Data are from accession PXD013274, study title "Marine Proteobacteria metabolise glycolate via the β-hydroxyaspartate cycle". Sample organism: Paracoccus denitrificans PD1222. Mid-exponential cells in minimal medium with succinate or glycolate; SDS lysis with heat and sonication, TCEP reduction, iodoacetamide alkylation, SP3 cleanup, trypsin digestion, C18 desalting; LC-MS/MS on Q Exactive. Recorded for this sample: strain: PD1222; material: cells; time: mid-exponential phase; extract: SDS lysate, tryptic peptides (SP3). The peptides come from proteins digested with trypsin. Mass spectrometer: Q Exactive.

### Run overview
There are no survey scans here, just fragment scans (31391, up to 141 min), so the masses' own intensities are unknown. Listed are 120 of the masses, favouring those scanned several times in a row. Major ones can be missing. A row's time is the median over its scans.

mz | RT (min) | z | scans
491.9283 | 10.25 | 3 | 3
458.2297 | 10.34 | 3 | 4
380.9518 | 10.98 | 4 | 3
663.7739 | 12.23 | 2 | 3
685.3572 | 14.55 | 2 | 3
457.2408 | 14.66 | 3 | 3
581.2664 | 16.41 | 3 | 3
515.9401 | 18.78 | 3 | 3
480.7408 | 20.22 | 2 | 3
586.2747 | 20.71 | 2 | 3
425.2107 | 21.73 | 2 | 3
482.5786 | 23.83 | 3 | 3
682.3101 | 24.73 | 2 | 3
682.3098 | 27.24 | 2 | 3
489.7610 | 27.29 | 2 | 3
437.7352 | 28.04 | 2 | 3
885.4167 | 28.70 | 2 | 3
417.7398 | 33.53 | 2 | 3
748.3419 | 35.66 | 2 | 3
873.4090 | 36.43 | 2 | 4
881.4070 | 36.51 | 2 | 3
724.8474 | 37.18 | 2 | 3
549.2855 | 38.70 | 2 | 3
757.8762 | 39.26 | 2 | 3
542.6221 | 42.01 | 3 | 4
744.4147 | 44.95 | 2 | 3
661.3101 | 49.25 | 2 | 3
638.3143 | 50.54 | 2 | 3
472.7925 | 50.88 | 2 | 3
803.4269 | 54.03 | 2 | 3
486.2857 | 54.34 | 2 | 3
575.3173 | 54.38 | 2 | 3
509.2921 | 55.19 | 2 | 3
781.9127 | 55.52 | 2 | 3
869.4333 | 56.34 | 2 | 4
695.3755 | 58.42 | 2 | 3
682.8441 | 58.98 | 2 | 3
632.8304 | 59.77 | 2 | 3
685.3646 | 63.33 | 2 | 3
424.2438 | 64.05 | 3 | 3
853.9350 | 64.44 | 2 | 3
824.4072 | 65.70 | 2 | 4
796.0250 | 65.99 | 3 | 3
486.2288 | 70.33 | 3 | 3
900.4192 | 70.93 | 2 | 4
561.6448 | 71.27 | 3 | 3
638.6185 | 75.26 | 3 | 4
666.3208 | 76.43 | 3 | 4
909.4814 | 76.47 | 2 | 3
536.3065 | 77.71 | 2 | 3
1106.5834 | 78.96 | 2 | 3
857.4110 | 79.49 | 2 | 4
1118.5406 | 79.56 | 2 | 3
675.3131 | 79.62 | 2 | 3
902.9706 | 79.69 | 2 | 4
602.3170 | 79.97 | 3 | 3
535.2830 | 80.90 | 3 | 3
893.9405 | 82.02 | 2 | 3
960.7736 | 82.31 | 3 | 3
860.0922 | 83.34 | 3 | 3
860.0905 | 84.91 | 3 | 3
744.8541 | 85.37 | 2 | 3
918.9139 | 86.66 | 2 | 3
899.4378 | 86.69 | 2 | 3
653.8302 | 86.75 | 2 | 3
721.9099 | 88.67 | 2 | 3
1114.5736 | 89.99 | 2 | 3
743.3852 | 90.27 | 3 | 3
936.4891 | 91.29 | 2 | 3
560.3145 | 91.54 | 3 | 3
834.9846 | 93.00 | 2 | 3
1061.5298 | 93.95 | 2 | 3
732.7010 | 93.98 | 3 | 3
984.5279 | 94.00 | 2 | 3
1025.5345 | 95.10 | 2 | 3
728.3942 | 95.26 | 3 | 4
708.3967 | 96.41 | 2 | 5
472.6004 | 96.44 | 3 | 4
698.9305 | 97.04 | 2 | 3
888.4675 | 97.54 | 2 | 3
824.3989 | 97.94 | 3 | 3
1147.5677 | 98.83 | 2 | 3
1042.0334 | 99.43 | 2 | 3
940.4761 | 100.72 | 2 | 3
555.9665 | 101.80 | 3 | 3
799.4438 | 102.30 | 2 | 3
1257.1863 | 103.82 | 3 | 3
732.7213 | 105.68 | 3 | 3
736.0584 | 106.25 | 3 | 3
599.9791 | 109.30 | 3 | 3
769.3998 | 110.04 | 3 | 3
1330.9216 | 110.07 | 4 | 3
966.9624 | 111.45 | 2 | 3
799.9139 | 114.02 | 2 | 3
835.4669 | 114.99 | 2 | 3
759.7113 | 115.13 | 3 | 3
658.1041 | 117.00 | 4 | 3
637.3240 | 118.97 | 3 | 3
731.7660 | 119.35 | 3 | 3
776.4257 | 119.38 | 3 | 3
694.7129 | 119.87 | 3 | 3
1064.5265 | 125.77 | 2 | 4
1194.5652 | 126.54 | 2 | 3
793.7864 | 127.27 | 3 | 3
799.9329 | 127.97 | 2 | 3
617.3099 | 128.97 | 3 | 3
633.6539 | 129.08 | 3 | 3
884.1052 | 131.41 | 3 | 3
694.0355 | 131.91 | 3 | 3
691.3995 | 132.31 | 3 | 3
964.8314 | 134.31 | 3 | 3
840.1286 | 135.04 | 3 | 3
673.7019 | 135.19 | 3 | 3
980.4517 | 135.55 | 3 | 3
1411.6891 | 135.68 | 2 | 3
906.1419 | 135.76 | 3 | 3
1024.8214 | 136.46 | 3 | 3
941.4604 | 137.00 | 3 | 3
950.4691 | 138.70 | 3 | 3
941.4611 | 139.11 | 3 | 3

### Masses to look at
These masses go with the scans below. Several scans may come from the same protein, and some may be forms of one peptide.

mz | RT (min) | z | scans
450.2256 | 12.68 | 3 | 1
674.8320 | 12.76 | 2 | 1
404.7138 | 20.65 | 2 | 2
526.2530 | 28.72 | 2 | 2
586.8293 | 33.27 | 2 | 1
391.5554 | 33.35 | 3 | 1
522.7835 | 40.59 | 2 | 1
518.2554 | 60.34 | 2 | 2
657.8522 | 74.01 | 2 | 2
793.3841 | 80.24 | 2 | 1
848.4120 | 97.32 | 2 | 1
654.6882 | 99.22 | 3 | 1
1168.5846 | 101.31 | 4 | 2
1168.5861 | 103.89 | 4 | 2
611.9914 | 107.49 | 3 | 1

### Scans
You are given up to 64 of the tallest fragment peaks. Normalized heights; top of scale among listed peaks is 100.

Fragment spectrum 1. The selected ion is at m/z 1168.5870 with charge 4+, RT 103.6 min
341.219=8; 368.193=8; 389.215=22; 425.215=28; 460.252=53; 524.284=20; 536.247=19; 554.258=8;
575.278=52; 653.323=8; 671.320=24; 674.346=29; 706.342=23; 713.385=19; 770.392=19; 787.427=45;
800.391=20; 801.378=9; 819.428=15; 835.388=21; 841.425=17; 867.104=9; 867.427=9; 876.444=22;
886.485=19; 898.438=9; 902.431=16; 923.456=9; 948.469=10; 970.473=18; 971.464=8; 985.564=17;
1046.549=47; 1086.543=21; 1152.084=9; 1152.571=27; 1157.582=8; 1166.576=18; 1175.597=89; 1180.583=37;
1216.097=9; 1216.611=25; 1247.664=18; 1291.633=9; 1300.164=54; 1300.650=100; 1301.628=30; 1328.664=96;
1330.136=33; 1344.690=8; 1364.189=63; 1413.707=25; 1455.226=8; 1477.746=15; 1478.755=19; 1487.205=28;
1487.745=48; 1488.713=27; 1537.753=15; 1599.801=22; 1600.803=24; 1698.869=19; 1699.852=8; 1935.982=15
Matched peaks: 1175.597: b20(2+); 841.425: b22(3+) +DG; 1152.571: y20-H2O(2+)
Proposed sequence: VLLESRPLQYDNLEGISVWHDGQGIRITMISDDNFGWLQR (0.55)

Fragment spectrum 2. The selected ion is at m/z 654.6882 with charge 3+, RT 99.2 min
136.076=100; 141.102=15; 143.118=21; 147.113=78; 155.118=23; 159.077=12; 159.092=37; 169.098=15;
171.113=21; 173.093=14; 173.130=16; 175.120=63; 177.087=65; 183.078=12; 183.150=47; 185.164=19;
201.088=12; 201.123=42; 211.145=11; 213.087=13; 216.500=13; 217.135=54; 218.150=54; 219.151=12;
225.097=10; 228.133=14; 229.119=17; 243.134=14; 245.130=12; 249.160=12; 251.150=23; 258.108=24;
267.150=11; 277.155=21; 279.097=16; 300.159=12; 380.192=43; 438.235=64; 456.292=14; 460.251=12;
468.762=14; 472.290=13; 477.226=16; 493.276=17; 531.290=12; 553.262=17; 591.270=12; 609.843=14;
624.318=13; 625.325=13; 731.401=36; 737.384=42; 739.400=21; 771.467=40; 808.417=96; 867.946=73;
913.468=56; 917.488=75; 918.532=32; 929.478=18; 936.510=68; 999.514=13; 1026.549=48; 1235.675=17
Matched peaks: 147.113: y1 +K; 218.150: y2 +A; 438.235: y4 +GY; 553.262: y5 +D; 737.384: y7 +AL; 808.417: y8 +A; 936.510: y9 +K; 468.762: y9(2+); 1235.675: y12 +DAI; 739.400: y14(2+) +LE; 867.946: y17(2+) +AGE; 917.488: y18(2+) +V; 913.468: b9; 1026.549: b10 +I; 201.123: y2-NH3; 460.251: y9-NH3(2+); 211.145: b2-NH3; 141.102: b3-H2O(2+); 143.118: internal-VA-CO; 171.113: internal-VA; 228.133: internal-VAG; 229.119: internal-LD; 243.134: internal-EL; 258.108: internal-AGE; 136.076: imm(Y)
Proposed sequence: KVAGELEDAIKAALDGYAK (0.99)

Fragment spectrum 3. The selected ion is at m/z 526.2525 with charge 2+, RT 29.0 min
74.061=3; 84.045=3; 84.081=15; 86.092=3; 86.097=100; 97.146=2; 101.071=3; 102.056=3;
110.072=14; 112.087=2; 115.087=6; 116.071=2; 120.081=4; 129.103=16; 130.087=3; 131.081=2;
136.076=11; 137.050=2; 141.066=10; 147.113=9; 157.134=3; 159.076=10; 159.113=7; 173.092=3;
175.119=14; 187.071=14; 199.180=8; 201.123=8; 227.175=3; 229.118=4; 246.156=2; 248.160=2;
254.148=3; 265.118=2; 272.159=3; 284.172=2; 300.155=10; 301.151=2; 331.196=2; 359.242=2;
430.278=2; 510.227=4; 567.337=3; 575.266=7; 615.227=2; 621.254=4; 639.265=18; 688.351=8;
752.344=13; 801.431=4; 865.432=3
Matched peaks: 147.113: y1 +K; 248.160: y2 +T; 510.227: y4 +DM(ox); 639.265: y5 +E; 752.344: y6 +L; 865.432: y7 +L; 187.071: b2 +AD; 300.155: b3 +L; 129.103: y1-H2O; 130.087: y1-NH3; 331.196: y3-CH4SO; 575.266: y5-CH4SO; 621.254: y5-H2O; 688.351: y6-CH4SO; 801.431: y7-CH4SO; 159.076: a2; 272.159: a3; 199.180: internal-LL-CO; 201.123: internal-DL-CO; 227.175: internal-LL; 229.118: internal-DL; 74.061: imm(T); 84.045: imm(E-H2O); 84.081: imm(K-NH3); 86.097: imm(L/I); 102.056: imm(E)
Proposed sequence: ADLLEDM(ox)TK (0.99)

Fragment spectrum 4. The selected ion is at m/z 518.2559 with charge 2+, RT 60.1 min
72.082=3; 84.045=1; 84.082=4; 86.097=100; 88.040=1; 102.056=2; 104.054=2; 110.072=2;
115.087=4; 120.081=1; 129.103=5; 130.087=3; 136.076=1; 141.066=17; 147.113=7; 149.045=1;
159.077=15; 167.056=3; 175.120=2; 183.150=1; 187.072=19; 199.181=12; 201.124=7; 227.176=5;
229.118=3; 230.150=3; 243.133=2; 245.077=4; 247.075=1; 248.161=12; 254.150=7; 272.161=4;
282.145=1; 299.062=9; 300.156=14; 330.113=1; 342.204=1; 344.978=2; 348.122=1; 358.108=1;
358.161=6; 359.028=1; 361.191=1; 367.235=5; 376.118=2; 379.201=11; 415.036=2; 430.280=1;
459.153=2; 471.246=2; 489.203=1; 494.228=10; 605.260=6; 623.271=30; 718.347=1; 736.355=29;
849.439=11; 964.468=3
Relative to scan 3, the neutral mass is about 15.99 Da lighter. Shared peaks include that scan's b2, b3, y1 and y2. Moved by the same mass: that scan's y4 to 494.228, y5 to 623.271, y6 to 736.355, y7 to 849.439.
Matched peaks: 147.113: y1 +K; 248.161: y2 +T; 379.201: y3 +M; 494.228: y4 +D; 623.271: y5 +E; 736.355: y6 +L; 849.439: y7 +L; 964.468: y8 +D; 187.072: b2 +AD; 300.156: b3 +L; 129.103: y1-H2O; 130.087: y1-NH3; 230.150: y2-H2O; 361.191: y3-H2O; 605.260: y5-H2O; 718.347: y6-H2O; 282.145: b3-H2O; 159.077: a2; 272.161: a3; 199.181: internal-LL-CO; 201.124: internal-DL-CO; 227.176: internal-LL; 229.118: internal-DL; 243.133: internal-LE; 245.077: internal-ED; 247.075: internal-DM; 330.113: internal-DMT-H2O; 342.204: internal-DLL; 348.122: internal-DMT; 358.108: internal-EDM-H2O; 358.161: internal-LED; 376.118: internal-EDM; 471.246: internal-DLLE; 489.203: internal-LEDM; 84.045: imm(E-H2O); 84.082: imm(K-NH3); 86.097: imm(L/I); 88.040: imm(D); 102.056: imm(E); 104.054: imm(M)
Proposed sequence: ADLLEDMTK (0.99)

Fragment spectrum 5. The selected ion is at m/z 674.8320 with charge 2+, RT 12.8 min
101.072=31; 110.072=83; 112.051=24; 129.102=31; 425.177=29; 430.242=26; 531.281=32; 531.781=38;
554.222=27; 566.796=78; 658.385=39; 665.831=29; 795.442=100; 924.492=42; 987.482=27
Matched peaks: 658.385: y6; 795.442: y7 +H; 924.492: y8 +E; 531.281: y9(2+) +H; 566.796: y10(2+) +A; 425.177: b4; 554.222: b5 +E; 665.831: p-H2O(2+); 110.072: imm(H); 531.781: y9(2+)+i
Proposed sequence: SEAHEHAAEVLR (0.90)

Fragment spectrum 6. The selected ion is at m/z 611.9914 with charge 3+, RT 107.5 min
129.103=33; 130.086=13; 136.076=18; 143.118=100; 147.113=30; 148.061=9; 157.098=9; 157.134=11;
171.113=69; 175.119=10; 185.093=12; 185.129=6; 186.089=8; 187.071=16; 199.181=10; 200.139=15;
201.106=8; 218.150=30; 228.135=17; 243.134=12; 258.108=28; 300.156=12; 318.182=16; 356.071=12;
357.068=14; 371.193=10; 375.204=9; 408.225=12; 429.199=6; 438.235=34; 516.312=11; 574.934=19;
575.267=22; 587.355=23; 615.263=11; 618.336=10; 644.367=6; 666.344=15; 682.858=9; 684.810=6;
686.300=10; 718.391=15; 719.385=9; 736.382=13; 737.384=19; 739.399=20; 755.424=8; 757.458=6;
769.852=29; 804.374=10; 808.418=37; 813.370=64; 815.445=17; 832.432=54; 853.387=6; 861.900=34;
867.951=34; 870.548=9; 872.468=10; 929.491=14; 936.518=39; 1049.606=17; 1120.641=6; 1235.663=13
Against scan 2, this peptide measures about 128.09 Da lighter. The peaks in common include that scan's y2, y4, y7, y8, y9, y12, y14(2+) and y17(2+).
Matched peaks: 147.113: y1 +K; 218.150: y2 +A; 438.235: y4 +GY; 666.344: y6 +LD; 737.384: y7 +A; 808.418: y8 +A; 936.518: y9 +K; 1049.606: y10 +I; 1120.641: y11 +A; 1235.663: y12 +D; 618.336: y12(2+); 682.858: y13(2+) +E; 739.399: y14(2+) +L; 832.432: y16(2+) +GE; 867.951: y17(2+) +A; 171.113: b2 +VA; 228.135: b3 +G; 129.103: y1-H2O; 130.086: y1-NH3; 143.118: a2; 200.139: a3; 157.134: internal-AI-CO; 185.129: internal-AI; 187.071: internal-GE; 243.134: internal-EL; 258.108: internal-AGE; 300.156: internal-GEL; 371.193: internal-AGEL; 429.199: internal-GELE; 136.076: imm(Y)
Proposed sequence: VAGELEDAIKAALDGYAK (0.99)

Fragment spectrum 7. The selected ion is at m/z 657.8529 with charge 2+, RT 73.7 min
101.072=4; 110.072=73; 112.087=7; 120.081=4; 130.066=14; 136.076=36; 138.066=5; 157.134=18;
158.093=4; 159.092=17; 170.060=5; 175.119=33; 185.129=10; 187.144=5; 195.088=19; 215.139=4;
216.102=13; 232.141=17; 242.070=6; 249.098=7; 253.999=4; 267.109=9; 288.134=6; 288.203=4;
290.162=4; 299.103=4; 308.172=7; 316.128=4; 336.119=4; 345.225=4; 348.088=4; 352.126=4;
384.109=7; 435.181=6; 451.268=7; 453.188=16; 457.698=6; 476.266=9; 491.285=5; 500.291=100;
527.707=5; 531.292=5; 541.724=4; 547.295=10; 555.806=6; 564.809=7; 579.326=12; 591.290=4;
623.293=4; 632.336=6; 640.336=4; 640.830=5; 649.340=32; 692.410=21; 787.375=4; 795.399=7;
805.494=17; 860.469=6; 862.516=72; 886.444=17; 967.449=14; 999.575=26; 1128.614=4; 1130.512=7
Matched peaks: 175.119: y1 +R; 288.203: y2 +L; 451.268: y3 +Y; 579.326: y4 +Q; 692.410: y5 +L; 805.494: y6 +L; 862.516: y7 +G; 999.575: y8 +H; 500.291: y8(2+); 1128.614: y9 +E; 564.809: y9(2+); 316.128: b2 +WE; 453.188: b3 +H; 623.293: b5 +GL; 158.093: y1-NH3; 555.806: y9-H2O(2+); 435.181: b3-H2O; 288.134: a2; 649.340: p-NH3(2+); 195.088: internal-HG; 249.098: internal-EH-H2O; 267.109: internal-EH; 308.172: internal-HGL; 101.072: imm(Q); 110.072: imm(H); 112.087: imm(R-NH3); 136.076: imm(Y); 159.092: imm(W)
Proposed sequence: WEHGLLQYLR (0.99)

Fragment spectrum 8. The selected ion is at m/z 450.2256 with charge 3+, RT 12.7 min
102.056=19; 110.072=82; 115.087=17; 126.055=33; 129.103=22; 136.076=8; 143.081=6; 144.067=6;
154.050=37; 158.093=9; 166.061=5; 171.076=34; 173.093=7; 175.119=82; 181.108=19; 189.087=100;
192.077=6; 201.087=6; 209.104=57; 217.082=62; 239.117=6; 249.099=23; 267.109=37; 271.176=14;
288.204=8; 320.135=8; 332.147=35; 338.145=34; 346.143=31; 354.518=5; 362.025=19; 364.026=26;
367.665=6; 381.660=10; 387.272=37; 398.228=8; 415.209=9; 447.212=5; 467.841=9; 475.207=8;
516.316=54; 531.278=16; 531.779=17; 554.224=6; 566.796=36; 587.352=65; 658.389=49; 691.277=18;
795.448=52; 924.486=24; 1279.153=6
Same neutral mass as scan 5, at another charge and at about the same time. Shared peaks include that scan's b5, y6, y7, y8, y9(2+) and y10(2+).
Matched peaks: 175.119: y1 +R; 288.204: y2 +L; 387.272: y3 +V; 516.316: y4 +E; 587.352: y5 +A; 658.389: y6 +A; 795.448: y7 +H; 398.228: y7(2+); 924.486: y8 +E; 531.278: y9(2+) +H; 566.796: y10(2+) +A; 217.082: b2 +SE; 554.224: b5 +AHE; 691.277: b6 +H; 346.143: b6(2+); 381.660: b7(2+) +A; 158.093: y1-NH3; 271.176: y2-NH3; 189.087: a2; 115.087: internal-AA-CO; 143.081: internal-AA; 173.093: internal-EA-CO; 181.108: internal-AH-CO; 201.087: internal-EA; 209.104: internal-AH; 249.099: internal-HE-H2O; 267.109: internal-HE; 320.135: internal-EAH-H2O; 338.145: internal-EAH; 475.207: internal-AHEH; 102.056: imm(E); 110.072: imm(H); 531.779: y9(2+)+i
Proposed sequence: SEAHEHAAEVLR (0.99)

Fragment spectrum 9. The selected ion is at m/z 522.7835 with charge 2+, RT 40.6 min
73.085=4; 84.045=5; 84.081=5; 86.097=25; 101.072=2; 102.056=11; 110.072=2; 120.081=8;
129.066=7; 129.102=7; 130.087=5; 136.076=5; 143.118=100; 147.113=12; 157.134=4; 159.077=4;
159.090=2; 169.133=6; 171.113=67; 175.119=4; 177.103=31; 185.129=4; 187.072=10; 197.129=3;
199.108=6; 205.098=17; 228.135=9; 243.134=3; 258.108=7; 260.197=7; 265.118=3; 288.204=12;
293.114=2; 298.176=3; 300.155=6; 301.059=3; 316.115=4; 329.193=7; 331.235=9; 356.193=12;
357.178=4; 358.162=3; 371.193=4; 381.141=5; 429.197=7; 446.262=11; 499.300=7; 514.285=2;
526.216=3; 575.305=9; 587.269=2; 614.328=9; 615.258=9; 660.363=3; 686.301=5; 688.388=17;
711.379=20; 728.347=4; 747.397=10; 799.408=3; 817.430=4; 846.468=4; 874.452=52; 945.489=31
Relative to scan 6, the neutral mass is about 789.40 Da lighter. The peaks in common include that scan's b2, b3 and y1. Shifted by that mass: scan 6's y11 to 331.235 (y3 here), y12 to 446.262 (y4 here).
Matched peaks: 147.113: y1 +K; 260.197: y2 +I; 331.235: y3 +A; 446.262: y4 +D; 575.305: y5 +E; 688.388: y6 +L; 817.430: y7 +E; 874.452: y8 +G; 945.489: y9 +A; 171.113: b2 +VA; 228.135: b3 +G; 357.178: b4 +E; 129.102: y1-H2O; 130.087: y1-NH3; 143.118: a2; 101.072: internal-AG-CO; 129.066: internal-AG; 157.134: internal-AI-CO; 159.077: internal-GE-CO; 185.129: internal-AI; 187.072: internal-GE; 243.134: internal-EL; 258.108: internal-AGE; 300.155: internal-GEL; 316.115: internal-EDA; 358.162: internal-LED; 371.193: internal-AGEL; 429.197: internal-GELE; 84.045: imm(E-H2O); 84.081: imm(K-NH3); 86.097: imm(L/I); 102.056: imm(E)
Proposed sequence: VAGELEDAIK (0.99)

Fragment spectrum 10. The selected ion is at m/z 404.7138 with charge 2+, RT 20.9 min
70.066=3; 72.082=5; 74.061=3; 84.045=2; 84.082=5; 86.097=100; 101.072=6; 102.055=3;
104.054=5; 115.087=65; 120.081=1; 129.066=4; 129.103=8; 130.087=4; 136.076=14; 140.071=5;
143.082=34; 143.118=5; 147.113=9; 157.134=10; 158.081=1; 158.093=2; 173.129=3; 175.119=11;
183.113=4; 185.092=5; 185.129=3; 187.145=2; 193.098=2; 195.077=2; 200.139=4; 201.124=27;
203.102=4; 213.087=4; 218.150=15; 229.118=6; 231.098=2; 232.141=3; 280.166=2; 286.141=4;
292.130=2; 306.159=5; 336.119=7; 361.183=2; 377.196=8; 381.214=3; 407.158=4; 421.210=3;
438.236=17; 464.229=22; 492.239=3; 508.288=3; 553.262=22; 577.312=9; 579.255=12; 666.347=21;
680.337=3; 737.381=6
Compared with scan 6, the neutral mass is about 1025.54 Da lighter. Recurring here: scan 6's y1, y2, y4, y6 and y7.
Matched peaks: 147.113: y1 +K; 218.150: y2 +A; 381.214: y3 +Y; 438.236: y4 +G; 553.262: y5 +D; 666.347: y6 +L; 737.381: y7 +A; 143.082: b2 +AA; 129.103: y1-H2O; 130.087: y1-NH3; 200.139: y2-H2O; 201.124: y2-NH3; 421.210: y4-NH3; 115.087: a2; 157.134: internal-AL-CO; 185.129: internal-AL; 229.118: internal-LD; 286.141: internal-LDG; 292.130: internal-GYA; 336.119: internal-DGY; 407.158: internal-DGYA; 84.082: imm(K-NH3); 86.097: imm(L/I); 136.076: imm(Y)
Proposed sequence: AALDGYAK (0.99)

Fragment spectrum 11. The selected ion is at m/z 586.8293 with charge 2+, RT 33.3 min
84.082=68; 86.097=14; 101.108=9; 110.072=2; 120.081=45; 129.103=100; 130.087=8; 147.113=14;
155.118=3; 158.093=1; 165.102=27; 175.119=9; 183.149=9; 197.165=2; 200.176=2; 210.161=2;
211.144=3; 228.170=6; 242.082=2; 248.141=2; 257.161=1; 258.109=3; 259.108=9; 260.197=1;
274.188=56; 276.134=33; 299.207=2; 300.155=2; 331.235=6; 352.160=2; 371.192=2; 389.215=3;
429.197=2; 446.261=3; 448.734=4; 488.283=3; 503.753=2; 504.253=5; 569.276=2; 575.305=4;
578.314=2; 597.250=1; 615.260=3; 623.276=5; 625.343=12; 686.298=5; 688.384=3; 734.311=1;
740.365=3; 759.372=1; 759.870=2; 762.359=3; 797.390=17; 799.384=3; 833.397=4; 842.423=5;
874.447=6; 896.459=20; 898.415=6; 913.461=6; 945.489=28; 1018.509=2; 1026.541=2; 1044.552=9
Compared with scan 9, this peptide measures about 128.09 Da heavier. The peaks in common include scan 9's y1, y2, y3, y4, y5, y6, y8 and y9. Moved by the same mass: that scan's b2 to 299.207 (b3 here).
Matched peaks: 147.113: y1 +K; 260.197: y2 +I; 331.235: y3 +A; 446.261: y4 +D; 575.305: y5 +E; 688.384: y6 +L; 874.447: y8 +GE; 945.489: y9 +A; 1044.552: y10 +V; 228.170: b2 +KV; 299.207: b3 +A; 842.423: b8; 913.461: b9 +A; 1026.541: b10 +I; 129.103: y1-H2O; 130.087: y1-NH3; 210.161: b2-H2O; 211.144: b2-NH3; 101.108: a1; 200.176: a2; 578.314: p-NH3(2+); 258.109: internal-AGE; 300.155: internal-GEL; 371.192: internal-AGEL; 429.197: internal-GELE; 84.082: imm(K-NH3); 86.097: imm(L/I)
Proposed sequence: KVAGELEDAIK (0.99)
Another precursor seems to contribute: FQVGDHVDVR (2+, m/z 586.30): 175.119: y1; 274.188: y2; 276.134: b2; 389.215: y3; 488.283: y4; 625.343: y5; 740.365: y6; 797.390: y7; 896.459: y8

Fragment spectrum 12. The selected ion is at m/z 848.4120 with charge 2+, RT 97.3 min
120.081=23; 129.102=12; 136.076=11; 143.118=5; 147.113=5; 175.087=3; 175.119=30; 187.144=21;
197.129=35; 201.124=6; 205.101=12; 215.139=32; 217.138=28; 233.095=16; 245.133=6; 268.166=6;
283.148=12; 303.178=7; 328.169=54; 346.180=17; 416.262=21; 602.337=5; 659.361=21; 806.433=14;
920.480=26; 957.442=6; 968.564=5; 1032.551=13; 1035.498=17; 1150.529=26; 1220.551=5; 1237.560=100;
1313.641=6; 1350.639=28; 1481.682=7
Matched peaks: 175.119: y1 +R; 303.178: y2 +Q; 416.262: y3 +L; 602.337: y4 +W; 659.361: y5 +G; 806.433: y6 +F; 920.480: y7 +N; 1035.498: y8 +D; 1150.529: y9 +D; 1237.560: y10 +S; 1350.639: y11 +I; 1481.682: y12 +M; 215.139: b2 +IT; 346.180: b3 +M; 197.129: b2-H2O; 328.169: b3-H2O; 187.144: a2; 201.124: internal-IS; 205.101: internal-TM-CO; 217.138: internal-MI-CO; 233.095: internal-TM; 245.133: internal-MI; 120.081: imm(F)
Proposed sequence: ITMISDDNFGWLQR (0.99)

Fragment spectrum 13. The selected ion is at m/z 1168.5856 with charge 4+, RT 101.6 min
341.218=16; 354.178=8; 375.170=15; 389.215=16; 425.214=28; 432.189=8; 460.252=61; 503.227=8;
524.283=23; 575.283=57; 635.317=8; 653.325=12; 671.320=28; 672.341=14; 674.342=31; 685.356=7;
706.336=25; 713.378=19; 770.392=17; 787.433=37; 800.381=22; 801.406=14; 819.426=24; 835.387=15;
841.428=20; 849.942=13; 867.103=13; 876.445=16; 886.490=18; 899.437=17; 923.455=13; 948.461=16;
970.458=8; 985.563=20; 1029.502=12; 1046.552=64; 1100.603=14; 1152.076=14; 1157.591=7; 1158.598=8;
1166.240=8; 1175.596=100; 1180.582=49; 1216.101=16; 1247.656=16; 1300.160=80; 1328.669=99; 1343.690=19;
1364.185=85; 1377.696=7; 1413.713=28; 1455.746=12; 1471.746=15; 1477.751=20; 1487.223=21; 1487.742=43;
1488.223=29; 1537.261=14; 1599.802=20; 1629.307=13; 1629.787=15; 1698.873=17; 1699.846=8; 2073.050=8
Matched peaks: 1175.596: b20(2+); 841.428: b22(3+) +DG; 1364.185: y23-NH3(2+)
Proposed sequence: VLLESRPLQYDNLEGISVWHDGQGIRITMISDDNFGWLQR (0.45) / LAHYTATDPKHFQNFVLFTNYQFYVDEFEAFARTVLGDR (0.20)
The evidence is split between these peptides.

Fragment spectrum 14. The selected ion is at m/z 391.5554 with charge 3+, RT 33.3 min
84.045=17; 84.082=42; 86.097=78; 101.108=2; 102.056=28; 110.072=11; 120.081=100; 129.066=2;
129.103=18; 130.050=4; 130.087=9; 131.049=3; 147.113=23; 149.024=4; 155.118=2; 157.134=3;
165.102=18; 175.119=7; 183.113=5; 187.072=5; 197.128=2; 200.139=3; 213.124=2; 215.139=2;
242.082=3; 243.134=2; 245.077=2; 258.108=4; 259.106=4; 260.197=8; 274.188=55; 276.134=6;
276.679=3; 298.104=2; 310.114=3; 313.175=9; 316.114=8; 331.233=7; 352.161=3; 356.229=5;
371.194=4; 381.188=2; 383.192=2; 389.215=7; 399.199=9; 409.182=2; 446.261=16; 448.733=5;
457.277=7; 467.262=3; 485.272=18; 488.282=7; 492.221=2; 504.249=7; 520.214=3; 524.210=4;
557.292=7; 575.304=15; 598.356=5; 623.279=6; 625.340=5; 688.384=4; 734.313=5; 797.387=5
Same neutral mass as scan 11, in a different charge state and at about the same time. The peaks in common include that scan's y1, y2, y3, y4, y5 and y6.
Matched peaks: 147.113: y1 +K; 260.197: y2 +I; 331.233: y3 +A; 446.261: y4 +D; 575.304: y5 +E; 688.384: y6 +L; 356.229: b4; 485.272: b5 +E; 598.356: b6 +L; 129.103: y1-H2O; 130.087: y1-NH3; 557.292: y5-H2O; 467.262: b5-H2O; 101.108: a1; 457.277: a5; 258.108: internal-AGE; 298.104: internal-EDA-H2O; 316.114: internal-EDA; 371.194: internal-AGEL; 84.045: imm(E-H2O); 84.082: imm(K-NH3); 86.097: imm(L/I); 102.056: imm(E)
Proposed sequence: KVAGELEDAIK (0.98)
Another precursor seems to contribute: FQVGDHVDVR (3+, m/z 391.20): 175.119: y1; 274.188: y2; 276.134: b2; 389.215: y3; 488.282: y4; 625.340: y5; 797.387: y7

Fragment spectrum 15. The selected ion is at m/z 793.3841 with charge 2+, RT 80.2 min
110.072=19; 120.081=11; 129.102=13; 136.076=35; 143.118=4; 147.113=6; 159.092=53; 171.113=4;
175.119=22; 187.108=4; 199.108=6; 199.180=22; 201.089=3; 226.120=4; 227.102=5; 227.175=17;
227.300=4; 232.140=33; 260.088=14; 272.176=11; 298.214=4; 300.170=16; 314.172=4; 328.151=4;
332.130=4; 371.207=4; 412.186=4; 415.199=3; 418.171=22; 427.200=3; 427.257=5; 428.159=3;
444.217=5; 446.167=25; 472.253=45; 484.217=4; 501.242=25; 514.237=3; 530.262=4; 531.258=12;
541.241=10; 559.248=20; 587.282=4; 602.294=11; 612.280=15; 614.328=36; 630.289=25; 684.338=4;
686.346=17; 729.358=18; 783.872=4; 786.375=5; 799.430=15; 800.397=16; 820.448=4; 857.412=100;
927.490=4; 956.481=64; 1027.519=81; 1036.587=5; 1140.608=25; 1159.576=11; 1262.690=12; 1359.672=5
Matched peaks: 175.119: y1 +R; 232.140: y2 +G; 444.217: y4 +PD; 501.242: y5 +G; 614.328: y6 +I; 800.397: y8 +AD; 956.481: y10 +VG; 1027.519: y11 +A; 1140.608: y12 +L; 260.088: b3 +SGD; 446.167: b4 +W; 559.248: b5 +L; 630.289: b6 +A; 729.358: b7 +V; 786.375: b8 +G; 857.412: b9 +A; 484.217: y5-NH3; 428.159: b4-H2O; 541.241: b5-H2O; 612.280: b6-H2O; 418.171: a4; 531.258: a5; 602.294: a6; 143.118: internal-AV-CO; 171.113: internal-AV; 272.176: internal-WL-CO; 300.170: internal-WL; 371.207: internal-WLA; 415.199: internal-DWL; 159.092: imm(W)
Proposed sequence: SGDWLAVGADIGPDGR (0.99)
Another precursor seems to contribute: LIAEMTQIVDPAER (2+, m/z 793.42): 227.175: b2; 298.214: b3; 427.257: b4; 472.253: y4; 587.282: y5; 686.346: y6; 799.430: y7; 927.490: y8; 1159.576: y10

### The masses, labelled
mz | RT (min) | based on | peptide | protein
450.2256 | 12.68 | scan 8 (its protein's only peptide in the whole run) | SEAHEHAAEVLR | Amino acid ABC transporter ATP-binding protein, PAAT family (A1BBU2) (rests on one peptide)
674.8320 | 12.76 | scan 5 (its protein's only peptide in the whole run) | SEAHEHAAEVLR | Amino acid ABC transporter ATP-binding protein, PAAT family (A1BBU2) (rests on one peptide)
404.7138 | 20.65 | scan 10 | AALDGYAK | atpA
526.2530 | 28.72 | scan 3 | ADLLEDM(ox)TK | atpA
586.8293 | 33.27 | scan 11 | KVAGELEDAIK | atpA
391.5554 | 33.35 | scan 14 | KVAGELEDAIK | atpA
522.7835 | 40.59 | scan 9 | VAGELEDAIK | atpA
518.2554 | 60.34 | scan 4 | ADLLEDMTK | atpA
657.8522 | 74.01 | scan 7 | WEHGLLQYLR | atpA
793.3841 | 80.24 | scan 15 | SGDWLAVGADIGPDGR | Phytase-like domain-containing protein (A1B5F3)
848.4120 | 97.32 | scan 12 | ITMISDDNFGWLQR | Phytase-like domain-containing protein (A1B5F3)
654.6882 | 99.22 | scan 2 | KVAGELEDAIKAALDGYAK | atpA
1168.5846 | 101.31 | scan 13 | VLLESRPLQYDNLEGISVWHDGQGIRITMISDDNFGWLQR (only a guess) | Phytase-like domain-containing protein (A1B5F3), if the peptide is right
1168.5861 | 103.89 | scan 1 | VLLESRPLQYDNLEGISVWHDGQGIRITMISDDNFGWLQR (uncertain) | Phytase-like domain-containing protein (A1B5F3), if the peptide is right
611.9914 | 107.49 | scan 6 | VAGELEDAIKAALDGYAK | atpA

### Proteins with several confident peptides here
- Scans 2, 3, 4, 6, 7, 9, 10, 11 and 14: 7 peptides of ATP synthase subunit alpha (atpA, A1B8N8). These scans cover residues 465-474, 478-486 and 490-508 of its 511 residues.
- Scans 12 and 15: 2 peptides of Phytase-like domain-containing protein (Pden_2660, A1B5F3). These scans cover residues 225-240 and 299-312 of its 322 residues. Scans 1 and 13 may belong here too.